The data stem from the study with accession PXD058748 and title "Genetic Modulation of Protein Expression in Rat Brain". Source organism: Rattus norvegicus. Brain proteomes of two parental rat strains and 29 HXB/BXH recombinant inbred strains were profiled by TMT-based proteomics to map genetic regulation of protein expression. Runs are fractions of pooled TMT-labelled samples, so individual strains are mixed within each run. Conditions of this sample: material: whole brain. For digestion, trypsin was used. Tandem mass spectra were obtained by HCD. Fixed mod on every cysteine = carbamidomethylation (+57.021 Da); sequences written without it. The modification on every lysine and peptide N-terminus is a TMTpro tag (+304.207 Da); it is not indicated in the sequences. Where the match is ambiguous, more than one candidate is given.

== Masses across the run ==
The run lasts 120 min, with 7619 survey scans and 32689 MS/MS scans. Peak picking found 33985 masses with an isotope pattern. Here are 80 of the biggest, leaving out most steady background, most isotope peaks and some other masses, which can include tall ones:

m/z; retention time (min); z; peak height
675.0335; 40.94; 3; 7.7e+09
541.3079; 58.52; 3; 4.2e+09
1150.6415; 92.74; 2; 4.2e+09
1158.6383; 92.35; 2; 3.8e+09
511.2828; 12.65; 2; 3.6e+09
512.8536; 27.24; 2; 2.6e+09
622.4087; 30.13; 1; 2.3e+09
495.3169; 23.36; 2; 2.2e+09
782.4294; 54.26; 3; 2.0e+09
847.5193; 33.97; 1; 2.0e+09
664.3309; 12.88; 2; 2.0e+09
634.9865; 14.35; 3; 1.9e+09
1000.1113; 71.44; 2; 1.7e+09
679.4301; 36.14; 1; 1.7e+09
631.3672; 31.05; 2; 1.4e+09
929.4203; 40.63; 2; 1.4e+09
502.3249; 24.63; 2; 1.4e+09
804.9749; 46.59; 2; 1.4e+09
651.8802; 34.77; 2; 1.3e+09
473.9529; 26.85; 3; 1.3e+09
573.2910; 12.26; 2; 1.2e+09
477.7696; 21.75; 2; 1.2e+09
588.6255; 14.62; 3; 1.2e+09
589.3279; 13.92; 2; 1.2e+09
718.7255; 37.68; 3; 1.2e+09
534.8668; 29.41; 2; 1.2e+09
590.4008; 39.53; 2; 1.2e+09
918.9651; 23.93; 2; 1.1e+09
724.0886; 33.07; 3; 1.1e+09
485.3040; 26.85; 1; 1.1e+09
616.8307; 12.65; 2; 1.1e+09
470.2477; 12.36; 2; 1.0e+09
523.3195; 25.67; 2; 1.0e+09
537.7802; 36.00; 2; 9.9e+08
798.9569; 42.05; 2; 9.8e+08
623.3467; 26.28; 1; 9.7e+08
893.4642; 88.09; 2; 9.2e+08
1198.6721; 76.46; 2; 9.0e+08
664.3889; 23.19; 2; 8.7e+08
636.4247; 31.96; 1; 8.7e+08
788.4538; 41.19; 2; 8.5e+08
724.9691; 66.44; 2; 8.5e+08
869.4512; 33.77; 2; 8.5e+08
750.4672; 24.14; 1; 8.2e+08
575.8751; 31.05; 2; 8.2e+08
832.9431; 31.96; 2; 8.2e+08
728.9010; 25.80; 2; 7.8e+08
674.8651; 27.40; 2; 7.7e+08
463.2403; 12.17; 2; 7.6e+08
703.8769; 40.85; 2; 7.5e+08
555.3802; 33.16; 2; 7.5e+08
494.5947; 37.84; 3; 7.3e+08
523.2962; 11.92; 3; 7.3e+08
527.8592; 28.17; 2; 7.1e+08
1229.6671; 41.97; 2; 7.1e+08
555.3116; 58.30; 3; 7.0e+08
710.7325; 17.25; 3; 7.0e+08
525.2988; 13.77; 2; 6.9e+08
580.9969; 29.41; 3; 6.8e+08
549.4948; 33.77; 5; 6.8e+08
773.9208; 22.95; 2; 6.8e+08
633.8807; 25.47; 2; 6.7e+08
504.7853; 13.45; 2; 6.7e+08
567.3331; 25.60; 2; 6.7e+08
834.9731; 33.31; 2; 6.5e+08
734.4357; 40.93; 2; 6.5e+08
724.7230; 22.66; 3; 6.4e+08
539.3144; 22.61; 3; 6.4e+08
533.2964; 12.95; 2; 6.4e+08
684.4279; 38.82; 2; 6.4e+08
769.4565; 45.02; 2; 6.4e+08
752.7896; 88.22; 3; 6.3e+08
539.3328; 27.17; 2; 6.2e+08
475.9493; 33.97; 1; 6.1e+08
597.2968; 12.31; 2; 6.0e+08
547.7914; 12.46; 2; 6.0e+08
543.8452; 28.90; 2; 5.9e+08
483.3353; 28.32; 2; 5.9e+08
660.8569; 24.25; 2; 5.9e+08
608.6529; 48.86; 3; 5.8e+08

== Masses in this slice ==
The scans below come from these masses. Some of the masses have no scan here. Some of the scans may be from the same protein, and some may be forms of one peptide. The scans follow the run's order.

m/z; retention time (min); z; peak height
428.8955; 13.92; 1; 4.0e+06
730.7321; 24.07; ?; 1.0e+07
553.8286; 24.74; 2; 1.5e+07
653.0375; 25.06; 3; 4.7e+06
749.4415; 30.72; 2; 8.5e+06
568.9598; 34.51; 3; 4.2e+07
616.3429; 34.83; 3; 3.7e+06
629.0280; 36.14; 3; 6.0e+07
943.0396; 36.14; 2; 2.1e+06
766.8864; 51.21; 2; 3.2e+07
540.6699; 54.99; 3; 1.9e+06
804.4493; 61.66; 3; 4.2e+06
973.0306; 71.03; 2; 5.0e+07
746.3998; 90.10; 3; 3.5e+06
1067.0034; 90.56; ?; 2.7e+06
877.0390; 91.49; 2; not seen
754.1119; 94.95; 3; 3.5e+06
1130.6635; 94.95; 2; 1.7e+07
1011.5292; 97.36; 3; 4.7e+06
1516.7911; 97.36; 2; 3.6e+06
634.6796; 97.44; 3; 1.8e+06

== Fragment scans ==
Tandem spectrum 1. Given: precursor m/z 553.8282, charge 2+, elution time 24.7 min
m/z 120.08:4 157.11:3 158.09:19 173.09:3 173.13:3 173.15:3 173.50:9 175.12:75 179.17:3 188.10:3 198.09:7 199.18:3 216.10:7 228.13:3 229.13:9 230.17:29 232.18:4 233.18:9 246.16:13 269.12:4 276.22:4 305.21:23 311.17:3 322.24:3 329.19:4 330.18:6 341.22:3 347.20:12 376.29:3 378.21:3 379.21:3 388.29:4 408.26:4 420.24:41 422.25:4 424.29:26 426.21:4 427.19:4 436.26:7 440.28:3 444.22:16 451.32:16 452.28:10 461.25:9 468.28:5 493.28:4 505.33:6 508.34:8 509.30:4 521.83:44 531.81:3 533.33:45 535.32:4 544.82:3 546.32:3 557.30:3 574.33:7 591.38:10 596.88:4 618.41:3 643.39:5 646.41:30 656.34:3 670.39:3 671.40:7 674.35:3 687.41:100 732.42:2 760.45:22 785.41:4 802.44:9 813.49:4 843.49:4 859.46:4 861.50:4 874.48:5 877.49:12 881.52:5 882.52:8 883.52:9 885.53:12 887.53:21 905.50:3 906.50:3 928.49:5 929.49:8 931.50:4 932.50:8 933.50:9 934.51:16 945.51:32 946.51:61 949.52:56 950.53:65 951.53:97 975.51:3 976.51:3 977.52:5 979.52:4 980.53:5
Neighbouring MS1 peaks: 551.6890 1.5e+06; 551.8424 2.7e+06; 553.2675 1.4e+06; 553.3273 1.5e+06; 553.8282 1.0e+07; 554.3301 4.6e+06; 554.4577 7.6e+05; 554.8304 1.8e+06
What each peak is:
157.11  y1-H2O
158.09  y1-NH3
175.12  y1
229.13  y2-NH3
246.16  y2
305.21  whole tag
329.19  y3-H2O
330.18  y3-NH3
341.22  int. IIN
347.20  y3
420.24  b1
444.22  y4-NH3
461.25  y4
505.33  a2
533.33  b2
544.82  parent-H2O++
557.30  y5-NH3
574.33  y5
618.41  a3
646.41  b3
670.39  y6-NH3
687.41  y6
760.45  b4
843.49  b5-H2O
861.50  b5
ID: DIINTAR
Confidence: 99%
From: Selenocysteine lyase (Scly, Q68FT9)

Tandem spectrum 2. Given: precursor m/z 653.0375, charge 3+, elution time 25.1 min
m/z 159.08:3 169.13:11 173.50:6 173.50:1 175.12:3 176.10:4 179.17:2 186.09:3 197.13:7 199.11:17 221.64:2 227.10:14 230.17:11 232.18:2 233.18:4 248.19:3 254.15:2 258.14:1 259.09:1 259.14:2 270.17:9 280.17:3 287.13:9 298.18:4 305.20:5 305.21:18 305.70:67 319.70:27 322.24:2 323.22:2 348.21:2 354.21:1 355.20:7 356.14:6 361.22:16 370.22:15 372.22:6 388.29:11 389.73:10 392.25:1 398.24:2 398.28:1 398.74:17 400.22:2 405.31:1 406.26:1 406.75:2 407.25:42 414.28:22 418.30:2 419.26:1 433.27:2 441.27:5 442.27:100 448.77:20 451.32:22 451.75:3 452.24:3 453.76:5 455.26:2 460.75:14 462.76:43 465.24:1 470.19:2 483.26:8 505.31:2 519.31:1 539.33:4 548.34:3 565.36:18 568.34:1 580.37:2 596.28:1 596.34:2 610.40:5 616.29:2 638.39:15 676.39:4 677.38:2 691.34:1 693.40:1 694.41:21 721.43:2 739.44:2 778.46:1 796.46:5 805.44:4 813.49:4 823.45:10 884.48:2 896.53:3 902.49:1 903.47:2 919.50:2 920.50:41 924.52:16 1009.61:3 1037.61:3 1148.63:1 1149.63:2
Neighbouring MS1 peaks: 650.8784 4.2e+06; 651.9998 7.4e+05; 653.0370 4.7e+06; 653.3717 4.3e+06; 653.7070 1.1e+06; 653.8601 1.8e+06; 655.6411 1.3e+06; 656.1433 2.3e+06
What each peak is:
159.08  int. TG
169.13  int. PV-CO
186.09  int. GQ
197.13  int. PV
199.11  int. PE-CO
221.64  b1++
227.10  int. PE
258.14  int. VTG
259.09  int. EE
270.17  b2++
280.17  int. PVT-H2O
287.13  int. TGQ
298.18  int. PVT
305.21  whole tag
319.70  b3++
355.20  int. PVTG
356.14  int. PEE
361.22  b4-H2O++
370.22  b4++
389.73  b5-H2O++
398.74  b5++
400.22  int. TGQI
414.28  a1
442.27  b1
451.32  y1
451.75  y5-H2O++
452.24  y5-NH3++
453.76  b6-H2O++
460.75  y5++
462.76  b6++
470.19  int. PEEN
483.26  int. PVTGQ
519.31  b7++
539.33  b2
548.34  y2-NH3
565.36  y2
596.34  int. PVTGQI
610.40  a3
638.39  b3
676.39  y3-H2O
677.38  y3-NH3
694.41  y3
721.43  b4-H2O
739.44  b4
778.46  b5-H2O
796.46  b5
805.44  y4-H2O
823.45  y4
896.53  a6
902.49  y5-H2O
903.47  y5-NH3
920.50  y5
924.52  b6
1009.61  a7
1037.61  b7
ID: HPVTGQIPEENK
Confidence: 99%
From: Pleckstrin homology domain containing A6 (Plekha6, A0A8I6AKY1)

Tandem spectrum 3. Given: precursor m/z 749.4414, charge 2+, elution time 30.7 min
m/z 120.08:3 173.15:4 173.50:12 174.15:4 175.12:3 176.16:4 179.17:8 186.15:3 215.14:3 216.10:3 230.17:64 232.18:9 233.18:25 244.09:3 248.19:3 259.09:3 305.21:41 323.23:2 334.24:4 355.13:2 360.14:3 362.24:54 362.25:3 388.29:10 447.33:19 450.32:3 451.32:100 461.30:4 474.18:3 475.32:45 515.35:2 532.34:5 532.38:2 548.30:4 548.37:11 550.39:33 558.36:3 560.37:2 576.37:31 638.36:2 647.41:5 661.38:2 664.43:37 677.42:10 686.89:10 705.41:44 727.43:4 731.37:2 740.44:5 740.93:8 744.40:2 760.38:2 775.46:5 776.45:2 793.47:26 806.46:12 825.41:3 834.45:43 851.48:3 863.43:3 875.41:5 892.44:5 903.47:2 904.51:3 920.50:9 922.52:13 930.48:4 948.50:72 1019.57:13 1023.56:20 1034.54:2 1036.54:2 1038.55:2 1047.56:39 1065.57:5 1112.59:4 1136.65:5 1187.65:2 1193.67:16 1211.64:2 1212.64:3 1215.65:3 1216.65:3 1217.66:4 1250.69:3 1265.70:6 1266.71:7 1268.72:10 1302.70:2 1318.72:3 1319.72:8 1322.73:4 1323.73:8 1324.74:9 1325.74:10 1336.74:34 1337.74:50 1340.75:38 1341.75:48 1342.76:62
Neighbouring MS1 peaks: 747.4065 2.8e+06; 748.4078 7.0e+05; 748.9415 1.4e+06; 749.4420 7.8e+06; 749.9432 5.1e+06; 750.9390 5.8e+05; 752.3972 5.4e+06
What each peak is:
215.14  int. LT
216.10  int. EN-CO
244.09  int. EN
259.09  int. EE
305.21  whole tag
334.24  a1
360.14  int. TEE
362.24  b1
447.33  a2
451.32  y1
474.18  int. TEEN
475.32  b2
532.38  y2-H2O
548.37  a3
550.39  y2
558.36  b3-H2O
576.37  b3
647.41  y3-NH3
664.43  y3
677.42  a4
705.41  b4
740.44  parent-H2O++
740.93  parent-NH3++
775.46  y4-H2O
776.45  y4-NH3
793.47  y4
806.46  a5
834.45  b5
904.51  y5-H2O
920.50  a6
922.52  y5
930.48  b6-H2O
948.50  b6
1019.57  a7
1023.56  y6
1047.56  b7
1136.65  y7
ID: GLTEENVK
Confidence: 99%
From: Phosphatidylinositol 3,4,5-trisphosphate-dependent Rac exchanger 1 protein (Prex1, A0A8I6GLR6)

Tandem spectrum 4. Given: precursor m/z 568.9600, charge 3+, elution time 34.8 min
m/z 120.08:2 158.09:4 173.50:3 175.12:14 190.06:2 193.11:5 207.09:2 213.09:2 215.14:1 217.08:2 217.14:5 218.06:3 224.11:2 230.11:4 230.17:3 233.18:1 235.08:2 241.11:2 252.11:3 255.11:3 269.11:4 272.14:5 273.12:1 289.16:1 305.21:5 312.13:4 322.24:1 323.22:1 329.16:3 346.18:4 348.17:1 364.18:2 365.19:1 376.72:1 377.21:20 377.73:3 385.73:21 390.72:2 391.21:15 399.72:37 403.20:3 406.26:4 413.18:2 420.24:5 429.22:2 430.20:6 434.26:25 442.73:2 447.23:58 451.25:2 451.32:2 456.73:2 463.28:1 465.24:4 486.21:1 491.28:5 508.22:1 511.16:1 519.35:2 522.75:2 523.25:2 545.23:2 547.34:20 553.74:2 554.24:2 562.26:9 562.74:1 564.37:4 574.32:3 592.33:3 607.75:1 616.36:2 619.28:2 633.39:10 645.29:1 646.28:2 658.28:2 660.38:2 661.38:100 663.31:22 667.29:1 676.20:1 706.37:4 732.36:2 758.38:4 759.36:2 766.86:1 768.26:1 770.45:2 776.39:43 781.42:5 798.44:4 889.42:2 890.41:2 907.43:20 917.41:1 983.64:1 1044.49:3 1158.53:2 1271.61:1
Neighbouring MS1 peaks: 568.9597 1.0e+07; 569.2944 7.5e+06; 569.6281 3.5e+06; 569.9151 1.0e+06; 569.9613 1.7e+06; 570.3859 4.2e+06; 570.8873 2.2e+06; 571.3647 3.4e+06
What each peak is:
158.09  y1-NH3
175.12  y1
215.14  int. LT
217.08  int. TD
224.11  int. NH-CO
241.11  int. HM-CO
252.11  int. NH
269.11  int. HM
272.14  y2-NH3
273.12  y5-NH3++
289.16  y2
305.21  whole tag
329.16  y3-NH3
346.18  y3
365.19  int. LNH
390.72  b4-H2O++
391.21  b4-NH3++
399.72  b4++
406.26  a1
429.22  y4-H2O
430.20  y4-NH3
434.26  b1
447.23  y4
456.73  b5-NH3++
465.24  b5++
519.35  a2
522.75  y9++
523.25  y9++ isotope
545.23  y5-NH3
547.34  b2
562.26  y5
633.39  a3
645.29  y6-H2O
646.28  y6-NH3
661.38  b3
663.31  y6
758.38  y7-H2O
759.36  y7-NH3
770.45  a4
776.39  y7
781.42  b4-NH3
798.44  b4
889.42  y8-H2O
890.41  y8-NH3
907.43  y8
1044.49  y9
1158.53  y10
1271.61  y11
ID: ELNHMLTDTGNR
Confidence: 99%
From: Protein S100-A16 (S100a16, A6J6N9)

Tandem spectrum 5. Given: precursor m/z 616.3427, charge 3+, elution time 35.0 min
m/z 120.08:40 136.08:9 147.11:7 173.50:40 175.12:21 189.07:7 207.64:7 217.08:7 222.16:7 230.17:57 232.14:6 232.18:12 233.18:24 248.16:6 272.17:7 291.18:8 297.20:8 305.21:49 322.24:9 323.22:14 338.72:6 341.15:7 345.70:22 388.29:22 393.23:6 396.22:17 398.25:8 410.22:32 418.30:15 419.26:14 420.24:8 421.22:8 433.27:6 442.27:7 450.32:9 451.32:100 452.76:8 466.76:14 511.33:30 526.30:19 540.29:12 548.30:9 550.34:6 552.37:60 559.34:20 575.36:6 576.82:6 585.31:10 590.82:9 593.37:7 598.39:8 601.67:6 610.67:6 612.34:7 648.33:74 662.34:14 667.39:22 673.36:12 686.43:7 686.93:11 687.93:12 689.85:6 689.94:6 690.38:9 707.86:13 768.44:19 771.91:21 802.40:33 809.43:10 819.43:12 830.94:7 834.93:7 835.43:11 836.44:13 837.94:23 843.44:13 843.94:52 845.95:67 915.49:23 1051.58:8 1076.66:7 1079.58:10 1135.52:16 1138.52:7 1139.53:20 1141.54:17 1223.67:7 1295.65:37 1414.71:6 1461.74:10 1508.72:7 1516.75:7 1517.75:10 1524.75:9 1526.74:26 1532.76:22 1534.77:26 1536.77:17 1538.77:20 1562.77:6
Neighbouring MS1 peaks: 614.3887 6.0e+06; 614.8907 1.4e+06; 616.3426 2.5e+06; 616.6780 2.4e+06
What each peak is: -
ID: no peptide assigned

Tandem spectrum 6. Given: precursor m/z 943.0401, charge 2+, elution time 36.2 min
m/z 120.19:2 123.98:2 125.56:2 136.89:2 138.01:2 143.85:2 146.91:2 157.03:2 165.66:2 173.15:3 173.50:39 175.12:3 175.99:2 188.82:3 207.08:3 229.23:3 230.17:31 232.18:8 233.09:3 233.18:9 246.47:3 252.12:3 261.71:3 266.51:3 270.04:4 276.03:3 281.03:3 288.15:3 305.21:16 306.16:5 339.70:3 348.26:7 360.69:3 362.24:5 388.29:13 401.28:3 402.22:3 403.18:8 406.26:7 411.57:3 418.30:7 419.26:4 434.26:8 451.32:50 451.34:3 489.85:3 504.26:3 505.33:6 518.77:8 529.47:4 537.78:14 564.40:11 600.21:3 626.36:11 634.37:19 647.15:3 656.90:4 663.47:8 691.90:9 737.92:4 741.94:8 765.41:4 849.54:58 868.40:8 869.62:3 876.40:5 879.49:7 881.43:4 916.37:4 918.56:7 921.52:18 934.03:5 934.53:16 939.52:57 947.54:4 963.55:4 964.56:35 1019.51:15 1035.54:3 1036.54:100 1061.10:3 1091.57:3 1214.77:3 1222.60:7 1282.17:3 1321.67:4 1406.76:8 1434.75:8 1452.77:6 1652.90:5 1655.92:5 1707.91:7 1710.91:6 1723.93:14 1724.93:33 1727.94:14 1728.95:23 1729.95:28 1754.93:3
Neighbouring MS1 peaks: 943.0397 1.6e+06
What each peak is:
288.15  int. MR
305.21  whole tag
403.18  int. MRD
406.26  b1
451.32  y1
505.33  b2
518.77  b6++
564.40  y2
626.36  y8++
634.37  b3
663.47  y3
765.41  b4
849.54  y5
921.52  b5
934.03  parent-H2O++
934.53  parent-NH3++
947.54  y6-NH3
964.56  y6
1019.51  b6-NH3
1036.54  b6
1222.60  b8
1321.67  b9
1406.76  a10
1434.75  b10
ID: TVEMRDGEVIK
Confidence: 99%
From: Glial fibrillary acidic protein (Gfap, P47819)

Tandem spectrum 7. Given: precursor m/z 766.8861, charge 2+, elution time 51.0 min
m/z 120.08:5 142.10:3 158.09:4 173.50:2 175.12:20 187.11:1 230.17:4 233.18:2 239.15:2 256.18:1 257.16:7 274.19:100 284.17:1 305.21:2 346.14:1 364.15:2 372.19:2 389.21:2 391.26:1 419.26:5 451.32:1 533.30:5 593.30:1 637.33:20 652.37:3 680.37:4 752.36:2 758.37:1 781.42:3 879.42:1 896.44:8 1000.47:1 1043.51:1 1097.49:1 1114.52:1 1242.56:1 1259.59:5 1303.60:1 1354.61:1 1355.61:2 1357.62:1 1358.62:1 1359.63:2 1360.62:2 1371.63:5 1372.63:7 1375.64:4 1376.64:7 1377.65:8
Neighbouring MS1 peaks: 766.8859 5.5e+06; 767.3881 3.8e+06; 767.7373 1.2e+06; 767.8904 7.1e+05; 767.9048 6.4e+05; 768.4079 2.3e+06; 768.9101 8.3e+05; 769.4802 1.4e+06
What each peak is:
120.08  imm F
158.09  y1-NH3
175.12  y1
256.18  y2-H2O
257.16  y2-NH3
274.19  y2
305.21  whole tag
346.14  int. FTD-H2O
364.15  int. FTD
372.19  y3-NH3
389.21  y3
391.26  a1
419.26  b1
533.30  b2
637.33  y5
652.37  a3
680.37  b3
752.36  y6
758.37  parent-NH3++
781.42  b4
879.42  b5-NH3
896.44  b5
1000.47  y8
1043.51  b6
1097.49  y9-NH3
1114.52  y9
1242.56  b8-NH3
1259.59  b8
ID: NNFTDFTDVR
Confidence: 99%
From: Adenosine 5'-monophosphoramidase HINT3 (Hint3, Q8K3P7)

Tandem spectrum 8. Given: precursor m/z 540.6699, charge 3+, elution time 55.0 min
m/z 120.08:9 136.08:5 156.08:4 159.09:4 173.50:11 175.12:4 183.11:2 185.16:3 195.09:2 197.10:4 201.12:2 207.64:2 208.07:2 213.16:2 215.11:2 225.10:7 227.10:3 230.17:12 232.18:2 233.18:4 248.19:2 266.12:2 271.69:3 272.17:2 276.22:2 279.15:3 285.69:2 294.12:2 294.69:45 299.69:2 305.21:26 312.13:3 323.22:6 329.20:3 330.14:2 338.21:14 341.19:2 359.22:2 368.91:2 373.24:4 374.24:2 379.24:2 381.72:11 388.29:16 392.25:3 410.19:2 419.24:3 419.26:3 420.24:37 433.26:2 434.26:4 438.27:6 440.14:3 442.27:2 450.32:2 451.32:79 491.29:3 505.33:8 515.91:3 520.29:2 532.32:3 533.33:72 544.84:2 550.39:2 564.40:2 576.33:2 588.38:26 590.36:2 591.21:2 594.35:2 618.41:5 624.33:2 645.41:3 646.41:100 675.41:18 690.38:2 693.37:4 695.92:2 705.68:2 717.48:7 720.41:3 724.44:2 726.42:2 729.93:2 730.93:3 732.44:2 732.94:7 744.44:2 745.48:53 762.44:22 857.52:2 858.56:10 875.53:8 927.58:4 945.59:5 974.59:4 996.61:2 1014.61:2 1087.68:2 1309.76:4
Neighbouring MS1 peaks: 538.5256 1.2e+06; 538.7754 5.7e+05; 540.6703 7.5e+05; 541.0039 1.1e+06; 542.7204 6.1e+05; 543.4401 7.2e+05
What each peak is:
183.11  int. LS-H2O
185.16  int. LV-CO
197.10  int. SH-CO
201.12  int. LS
213.16  int. LV
225.10  int. SH
294.12  int. SSH-H2O
294.69  y2++
305.21  whole tag
312.13  int. SSH
329.20  y3-H2O++
338.21  y3++
381.72  y4++
392.25  a1
420.24  b1
438.27  y5++
451.32  y1
505.33  a2
533.33  b2
588.38  y2
618.41  a3
646.41  b3
675.41  y3
717.48  a4
744.44  y4-H2O
745.48  b4
762.44  y4
857.52  y5-H2O
858.56  b5
875.53  y5
927.58  b6-H2O
945.59  b6
974.59  y6
1014.61  b7-H2O
1087.68  y7
ID: DILVLSSHK
Confidence: 99%
From: Zinc finger protein 638 (Zfp638, A0ABK0LYF2)

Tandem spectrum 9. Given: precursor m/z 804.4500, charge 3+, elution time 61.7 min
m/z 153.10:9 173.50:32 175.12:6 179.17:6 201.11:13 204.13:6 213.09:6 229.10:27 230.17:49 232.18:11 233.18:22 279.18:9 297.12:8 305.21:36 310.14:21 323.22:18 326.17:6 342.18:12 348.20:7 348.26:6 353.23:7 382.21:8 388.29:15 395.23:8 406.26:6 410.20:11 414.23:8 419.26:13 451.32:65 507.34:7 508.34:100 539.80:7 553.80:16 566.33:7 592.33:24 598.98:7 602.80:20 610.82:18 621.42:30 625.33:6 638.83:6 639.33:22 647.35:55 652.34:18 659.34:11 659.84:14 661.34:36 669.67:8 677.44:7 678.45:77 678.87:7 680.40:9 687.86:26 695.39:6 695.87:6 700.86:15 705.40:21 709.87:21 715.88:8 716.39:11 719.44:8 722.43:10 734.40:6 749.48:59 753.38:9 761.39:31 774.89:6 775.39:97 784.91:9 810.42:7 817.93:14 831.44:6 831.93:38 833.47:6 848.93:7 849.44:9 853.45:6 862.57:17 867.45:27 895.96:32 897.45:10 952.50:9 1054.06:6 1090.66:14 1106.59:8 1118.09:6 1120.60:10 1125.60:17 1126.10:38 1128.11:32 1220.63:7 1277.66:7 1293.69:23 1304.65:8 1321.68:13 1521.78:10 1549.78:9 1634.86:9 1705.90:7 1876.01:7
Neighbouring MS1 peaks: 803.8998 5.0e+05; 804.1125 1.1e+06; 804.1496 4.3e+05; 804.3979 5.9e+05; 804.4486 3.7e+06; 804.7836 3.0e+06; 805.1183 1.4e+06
What each peak is:
201.11  int. PM-CO
229.10  int. PM
305.21  whole tag
342.18  int. PMI
419.26  b1
451.32  y1
508.34  y2
553.80  b7++
566.33  b2
610.82  b8++
621.42  y3
652.34  b9-H2O++
661.34  b9++
678.45  y4
700.86  b10-H2O++
705.40  b3-NH3
709.87  b10++
722.43  b3
749.48  y5
775.39  b11++
831.93  b12++
862.57  y6
867.45  b13++
895.96  b14++
952.50  b15++
1090.66  y8
1106.59  b7
1220.63  b8
1293.69  a9
1304.65  b9-NH3
1321.68  b9
1521.78  a11
1549.78  b11
ID: NFRPGTENTPMIAGLGK
Confidence: 99%
From: Selenocysteine lyase (Scly, Q68FT9)

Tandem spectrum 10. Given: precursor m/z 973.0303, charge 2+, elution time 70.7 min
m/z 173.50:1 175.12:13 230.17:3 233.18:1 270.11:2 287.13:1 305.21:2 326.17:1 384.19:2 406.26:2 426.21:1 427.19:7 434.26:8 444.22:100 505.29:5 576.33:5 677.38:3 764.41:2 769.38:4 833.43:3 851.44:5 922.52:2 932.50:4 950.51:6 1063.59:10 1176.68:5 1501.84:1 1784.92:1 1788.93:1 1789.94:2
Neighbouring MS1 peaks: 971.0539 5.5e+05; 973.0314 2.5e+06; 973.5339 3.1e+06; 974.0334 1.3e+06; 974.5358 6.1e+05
What each peak is:
175.12  y1
270.11  int. DPG
305.21  whole tag
326.17  int. PLD
406.26  a1
426.21  y4-H2O
427.19  y4-NH3
434.26  b1
444.22  y4
505.29  b2
576.33  b3
677.38  b4
764.41  b5
769.38  y7
833.43  b6-H2O
851.44  b6
922.52  a7
932.50  b7-H2O
950.51  b7
1063.59  b8
1176.68  b9
1501.84  b12
ID: EAATSSVLLPLDPGDR
Confidence: 99%
From: Similar to CBLN3 (Predicted) (Cbln3, A6KH60)

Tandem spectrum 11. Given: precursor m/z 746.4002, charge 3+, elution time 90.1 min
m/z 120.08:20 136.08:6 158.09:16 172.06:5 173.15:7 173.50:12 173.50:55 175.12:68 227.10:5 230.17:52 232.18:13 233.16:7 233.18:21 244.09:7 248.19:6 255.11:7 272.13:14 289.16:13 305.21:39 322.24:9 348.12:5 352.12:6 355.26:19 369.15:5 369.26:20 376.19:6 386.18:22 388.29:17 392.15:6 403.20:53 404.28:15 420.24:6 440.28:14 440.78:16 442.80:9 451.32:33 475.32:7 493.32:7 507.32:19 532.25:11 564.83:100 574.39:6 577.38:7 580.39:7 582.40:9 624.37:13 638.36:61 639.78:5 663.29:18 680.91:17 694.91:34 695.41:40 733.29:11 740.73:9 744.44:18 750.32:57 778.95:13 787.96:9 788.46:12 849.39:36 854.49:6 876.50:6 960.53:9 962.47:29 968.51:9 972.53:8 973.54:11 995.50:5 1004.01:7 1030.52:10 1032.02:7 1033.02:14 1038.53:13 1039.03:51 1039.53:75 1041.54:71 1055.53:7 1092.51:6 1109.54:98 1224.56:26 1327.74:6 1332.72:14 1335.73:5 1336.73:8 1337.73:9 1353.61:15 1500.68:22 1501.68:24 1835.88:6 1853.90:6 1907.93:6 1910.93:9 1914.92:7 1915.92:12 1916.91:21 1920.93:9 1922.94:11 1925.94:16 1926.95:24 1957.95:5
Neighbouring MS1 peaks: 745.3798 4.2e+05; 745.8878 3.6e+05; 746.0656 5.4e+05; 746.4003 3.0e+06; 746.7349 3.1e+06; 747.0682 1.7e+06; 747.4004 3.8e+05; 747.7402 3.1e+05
What each peak is:
120.08  imm F
158.09  y1-NH3
175.12  y1
244.09  int. EN
272.13  y2-NH3
289.16  y2
305.21  whole tag
348.12  int. SME
369.26  b1++
376.19  int. DFL
386.18  y3-NH3
392.15  int. FED
403.20  y3
442.80  b2++
507.32  b3++
532.25  y4
564.83  b4++
638.36  b5++
663.29  y5
694.91  b6++
695.41  b6++ isotope
733.29  y6-NH3
740.73  parent-NH3+++
744.44  b7++
750.32  y6
778.95  b8-H2O++
787.96  b8++
788.46  b8++ isotope
849.39  y7
962.47  y8
1092.51  y9-NH3
1109.54  y9
1224.56  y10
1353.61  y11
1500.68  y12
1501.68  y12 isotope
ID: KFEDFLVSMENNR
Confidence: 99%
From: Spectrin beta chain (LOC314251, A6HCB4)

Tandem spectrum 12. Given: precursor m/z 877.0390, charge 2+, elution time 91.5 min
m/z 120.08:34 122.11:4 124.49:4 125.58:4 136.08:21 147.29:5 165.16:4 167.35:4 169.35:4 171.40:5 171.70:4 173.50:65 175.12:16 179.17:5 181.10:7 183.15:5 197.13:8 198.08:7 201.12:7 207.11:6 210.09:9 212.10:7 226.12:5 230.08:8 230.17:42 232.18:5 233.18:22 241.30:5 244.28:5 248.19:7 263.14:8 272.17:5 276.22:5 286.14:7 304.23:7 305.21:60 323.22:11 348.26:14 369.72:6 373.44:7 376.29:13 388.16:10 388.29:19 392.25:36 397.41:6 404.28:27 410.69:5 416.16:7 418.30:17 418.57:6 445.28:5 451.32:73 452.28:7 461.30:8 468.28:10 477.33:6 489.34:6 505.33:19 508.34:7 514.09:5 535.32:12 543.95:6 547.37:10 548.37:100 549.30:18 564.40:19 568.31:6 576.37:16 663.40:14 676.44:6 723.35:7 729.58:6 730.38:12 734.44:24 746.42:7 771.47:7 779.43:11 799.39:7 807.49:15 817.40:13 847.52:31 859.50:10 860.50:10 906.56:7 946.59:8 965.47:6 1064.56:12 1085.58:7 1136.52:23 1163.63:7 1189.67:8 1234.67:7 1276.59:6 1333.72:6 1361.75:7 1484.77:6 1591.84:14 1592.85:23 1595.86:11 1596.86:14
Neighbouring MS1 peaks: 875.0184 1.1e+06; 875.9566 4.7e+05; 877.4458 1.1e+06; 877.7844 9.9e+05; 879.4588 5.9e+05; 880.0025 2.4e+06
What each peak is:
305.21  whole tag
392.25  b1
451.32  y1
477.33  a2
505.33  b2
547.37  y2-NH3
548.37  a3
564.40  y2
576.37  b3
663.40  b4
734.44  b5
807.49  y4
847.52  b6
906.56  y5
946.59  b7
1189.67  b9
ID: SIASAIVNELK
Confidence: 99%
From: Dual E2 ubiquitin-conjugating enzyme/E3 ubiquitin-protein ligase BIRC6 (Birc6, A0A0G2JZ53)

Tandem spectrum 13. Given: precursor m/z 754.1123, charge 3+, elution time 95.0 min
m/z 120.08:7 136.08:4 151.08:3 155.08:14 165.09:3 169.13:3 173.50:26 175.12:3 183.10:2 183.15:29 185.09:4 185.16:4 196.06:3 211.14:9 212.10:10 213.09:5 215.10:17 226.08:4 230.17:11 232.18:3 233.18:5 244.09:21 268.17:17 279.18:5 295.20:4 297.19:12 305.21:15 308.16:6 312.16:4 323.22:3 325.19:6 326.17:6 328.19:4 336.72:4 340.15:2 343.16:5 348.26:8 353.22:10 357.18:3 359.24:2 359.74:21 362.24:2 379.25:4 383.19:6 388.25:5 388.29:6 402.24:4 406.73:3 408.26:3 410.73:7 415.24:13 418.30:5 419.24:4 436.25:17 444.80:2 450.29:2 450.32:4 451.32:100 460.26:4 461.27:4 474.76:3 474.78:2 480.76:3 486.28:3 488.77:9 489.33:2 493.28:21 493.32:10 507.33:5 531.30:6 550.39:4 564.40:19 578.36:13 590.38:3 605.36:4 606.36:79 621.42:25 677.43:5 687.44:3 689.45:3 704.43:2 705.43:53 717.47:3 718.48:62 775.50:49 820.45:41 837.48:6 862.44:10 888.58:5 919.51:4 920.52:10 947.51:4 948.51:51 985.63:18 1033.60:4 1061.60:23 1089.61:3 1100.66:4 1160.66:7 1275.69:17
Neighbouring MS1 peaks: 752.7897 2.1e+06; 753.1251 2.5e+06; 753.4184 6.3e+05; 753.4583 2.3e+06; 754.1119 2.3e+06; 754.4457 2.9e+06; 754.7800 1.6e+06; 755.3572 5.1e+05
What each peak is:
155.08  int. GP
183.15  int. PL-CO
185.09  int. DP-CO
211.14  int. PL
212.10  int. GPG
213.09  int. DP
215.10  int. VD
244.09  int. DQ
268.17  int. PLG
305.21  whole tag
312.16  int. VDP
325.19  int. LGPG
326.17  int. DPL
328.19  int. LVD
343.16  int. VDQ
357.18  int. DQL
359.74  y4++
383.19  int. DPLG
388.25  y5++
408.26  a1
436.25  b1
444.80  y6++
451.32  y1
493.28  b2
493.32  y7++
564.40  y2
578.36  a3
606.36  b3
621.42  y3
677.43  a4
705.43  b4
718.48  y4
775.50  y5
820.45  b5
888.58  y6
920.52  a6
948.51  b6
985.63  y7
1033.60  a7
1061.60  b7
1100.66  y8
1160.66  b8
1275.69  b9
ID: MGLVDQLVDPLGPGIK
Confidence: 99%
From: Trifunctional enzyme subunit alpha, mitochondrial (Hadha, Q64428)

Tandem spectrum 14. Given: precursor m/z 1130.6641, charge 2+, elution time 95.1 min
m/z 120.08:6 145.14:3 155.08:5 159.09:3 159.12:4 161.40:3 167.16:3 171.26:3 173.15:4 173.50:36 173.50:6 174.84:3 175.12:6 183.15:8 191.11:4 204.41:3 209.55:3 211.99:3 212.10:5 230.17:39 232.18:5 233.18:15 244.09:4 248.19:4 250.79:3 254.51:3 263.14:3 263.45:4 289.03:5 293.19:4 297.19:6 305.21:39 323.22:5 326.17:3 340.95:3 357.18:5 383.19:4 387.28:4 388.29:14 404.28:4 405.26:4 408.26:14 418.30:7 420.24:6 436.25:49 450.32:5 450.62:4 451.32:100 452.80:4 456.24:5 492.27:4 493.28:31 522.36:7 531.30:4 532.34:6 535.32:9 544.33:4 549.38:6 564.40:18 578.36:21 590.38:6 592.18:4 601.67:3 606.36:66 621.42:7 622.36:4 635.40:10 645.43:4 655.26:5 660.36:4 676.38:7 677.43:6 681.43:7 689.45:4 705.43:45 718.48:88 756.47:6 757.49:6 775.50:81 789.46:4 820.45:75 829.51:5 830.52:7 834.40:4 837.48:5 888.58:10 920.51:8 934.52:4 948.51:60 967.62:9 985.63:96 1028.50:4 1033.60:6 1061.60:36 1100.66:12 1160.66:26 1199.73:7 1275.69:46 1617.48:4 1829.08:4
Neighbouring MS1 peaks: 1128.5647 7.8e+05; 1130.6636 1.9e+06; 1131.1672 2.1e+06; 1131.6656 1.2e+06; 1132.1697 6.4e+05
Same neutral mass as scan 13, in a different charge state and at about the same time. The peaks in common include that scan's y1, y2, y3, y4, y5, y6, y7 and y8.
What each peak is:
155.08  int. GP
212.10  int. GPG
244.09  int. DQ
305.21  whole tag
326.17  int. DPL
357.18  int. DQL
383.19  int. DPLG
408.26  a1
436.25  b1
451.32  y1
456.24  int. LVDQ
493.28  b2
535.32  int. PLGPGI
564.40  y2
578.36  a3
606.36  b3
621.42  y3
677.43  a4
705.43  b4
718.48  y4
775.50  y5
820.45  b5
888.58  y6
920.51  a6
948.51  b6
985.63  y7
1033.60  a7
1061.60  b7
1100.66  y8
1160.66  b8
1199.73  y9
1275.69  b9
ID: MGLVDQLVDPLGPGIK
Confidence: 99%
From: Trifunctional enzyme subunit alpha, mitochondrial (Hadha, Q64428)

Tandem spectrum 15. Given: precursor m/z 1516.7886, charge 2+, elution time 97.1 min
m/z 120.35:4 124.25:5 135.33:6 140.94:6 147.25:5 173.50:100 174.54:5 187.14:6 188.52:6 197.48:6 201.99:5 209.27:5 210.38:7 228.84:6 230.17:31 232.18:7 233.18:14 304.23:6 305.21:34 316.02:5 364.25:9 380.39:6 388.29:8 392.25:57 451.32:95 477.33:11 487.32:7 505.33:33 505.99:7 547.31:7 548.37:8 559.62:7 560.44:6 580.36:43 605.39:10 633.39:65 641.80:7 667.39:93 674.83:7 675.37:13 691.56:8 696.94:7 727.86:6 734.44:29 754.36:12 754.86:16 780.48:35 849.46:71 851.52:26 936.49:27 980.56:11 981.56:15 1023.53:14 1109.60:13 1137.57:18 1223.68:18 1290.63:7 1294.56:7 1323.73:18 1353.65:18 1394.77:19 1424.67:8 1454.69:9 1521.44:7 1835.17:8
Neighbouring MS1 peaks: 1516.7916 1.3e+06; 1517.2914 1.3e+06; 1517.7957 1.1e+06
What each peak is:
305.21  whole tag
364.25  a1
392.25  b1
451.32  y1
477.33  a2
487.32  b2-H2O
505.33  b2
580.36  y2
605.39  a3
633.39  b3
667.39  y3
734.44  b4
780.48  y4
849.46  b5
851.52  y5
936.49  b6
980.56  y6
1023.53  b7
1109.60  y7
1137.57  b8
1323.73  y9
1353.65  b10
1394.77  y10
1454.69  b11
ID: SLQTDSSNTDTALATLEEALSEK
Confidence: 99%
From: ERC protein 2 (Erc2, Q8K3M6)

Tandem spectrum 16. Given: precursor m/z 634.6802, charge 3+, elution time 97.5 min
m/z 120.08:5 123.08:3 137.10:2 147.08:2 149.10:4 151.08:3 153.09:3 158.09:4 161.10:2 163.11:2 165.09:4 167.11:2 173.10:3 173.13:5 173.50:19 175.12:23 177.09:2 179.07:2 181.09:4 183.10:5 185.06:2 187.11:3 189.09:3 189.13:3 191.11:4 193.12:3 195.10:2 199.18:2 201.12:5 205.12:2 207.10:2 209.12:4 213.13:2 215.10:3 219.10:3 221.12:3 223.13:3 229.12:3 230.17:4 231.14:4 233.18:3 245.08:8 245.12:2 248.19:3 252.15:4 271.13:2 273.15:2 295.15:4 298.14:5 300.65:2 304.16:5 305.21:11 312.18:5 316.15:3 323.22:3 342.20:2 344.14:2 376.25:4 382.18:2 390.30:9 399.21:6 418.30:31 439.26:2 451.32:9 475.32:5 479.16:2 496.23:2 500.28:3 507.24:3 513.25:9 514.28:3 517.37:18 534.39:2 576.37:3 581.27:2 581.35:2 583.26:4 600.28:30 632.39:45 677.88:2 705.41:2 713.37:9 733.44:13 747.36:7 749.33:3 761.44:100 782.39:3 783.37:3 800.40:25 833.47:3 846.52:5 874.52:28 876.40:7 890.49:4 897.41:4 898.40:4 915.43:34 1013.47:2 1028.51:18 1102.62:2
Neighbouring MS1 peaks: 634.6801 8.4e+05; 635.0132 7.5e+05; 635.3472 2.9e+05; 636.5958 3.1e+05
What each peak is:
158.09  y1-NH3
173.13  int. SL-CO
175.12  y1
201.12  int. SL
215.10  int. VD
229.12  int. LD
245.08  int. DE
295.15  y2-NH3
298.14  int. LDS-H2O
300.65  y5++
305.21  whole tag
312.18  y2
316.15  int. LDS
342.20  int. ILD
344.14  int. VDE
382.18  y3-NH3
390.30  a1
399.21  y3
418.30  b1
496.23  y4-NH3
513.25  y4
517.37  b2
583.26  y5-NH3
600.28  y5
632.39  b3
713.37  y6
733.44  a4
761.44  b4
782.39  y7-H2O
783.37  y7-NH3
800.40  y7
846.52  a5
874.52  b5
897.41  y8-H2O
898.40  y8-NH3
915.43  y8
1028.51  y9
1102.62  b7
ID: IVDEILDSLSNSHR
Confidence: 99%
From: Capping protein regulator and myosin 1 linker 1 (Carmil1, A0A8I6A2B1)

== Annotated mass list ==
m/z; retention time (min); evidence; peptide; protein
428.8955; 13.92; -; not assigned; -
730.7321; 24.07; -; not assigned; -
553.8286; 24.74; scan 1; DIINTAR; Scly
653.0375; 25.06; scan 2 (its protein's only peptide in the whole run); HPVTGQIPEENK; Plekha6 (rests on one peptide)
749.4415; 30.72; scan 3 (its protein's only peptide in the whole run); GLTEENVK; Prex1 (rests on one peptide)
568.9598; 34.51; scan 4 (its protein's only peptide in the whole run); ELNHMLTDTGNR; S100a16 (rests on one peptide)
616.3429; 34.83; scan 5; not assigned; -
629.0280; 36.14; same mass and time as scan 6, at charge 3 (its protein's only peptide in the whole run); TVEMRDGEVIK; Gfap (rests on one peptide)
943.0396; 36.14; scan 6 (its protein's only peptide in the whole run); TVEMRDGEVIK; Gfap (rests on one peptide)
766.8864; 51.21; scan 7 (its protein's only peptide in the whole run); NNFTDFTDVR; Hint3 (rests on one peptide)
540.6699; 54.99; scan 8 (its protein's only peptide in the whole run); DILVLSSHK; Zfp638 (rests on one peptide)
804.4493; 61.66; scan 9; NFRPGTENTPMIAGLGK; Scly
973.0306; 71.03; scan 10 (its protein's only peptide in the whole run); EAATSSVLLPLDPGDR; Cbln3 (rests on one peptide)
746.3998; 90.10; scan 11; KFEDFLVSMENNR; Spectrin beta chain (A6HCB4)
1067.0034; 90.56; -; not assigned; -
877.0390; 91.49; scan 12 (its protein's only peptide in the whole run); SIASAIVNELK; Birc6 (rests on one peptide)
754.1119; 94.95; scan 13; MGLVDQLVDPLGPGIK; Hadha
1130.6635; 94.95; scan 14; MGLVDQLVDPLGPGIK; Hadha
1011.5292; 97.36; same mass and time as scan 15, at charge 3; SLQTDSSNTDTALATLEEALSEK; Erc2
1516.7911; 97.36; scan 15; SLQTDSSNTDTALATLEEALSEK; Erc2
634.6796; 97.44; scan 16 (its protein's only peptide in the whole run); IVDEILDSLSNSHR; Carmil1 (rests on one peptide)

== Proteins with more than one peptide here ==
- Scans 1 and 9: 2 peptides of Selenocysteine lyase (Scly, Q68FT9). These scans cover residues 61-67 and 279-295 of its 432 residues.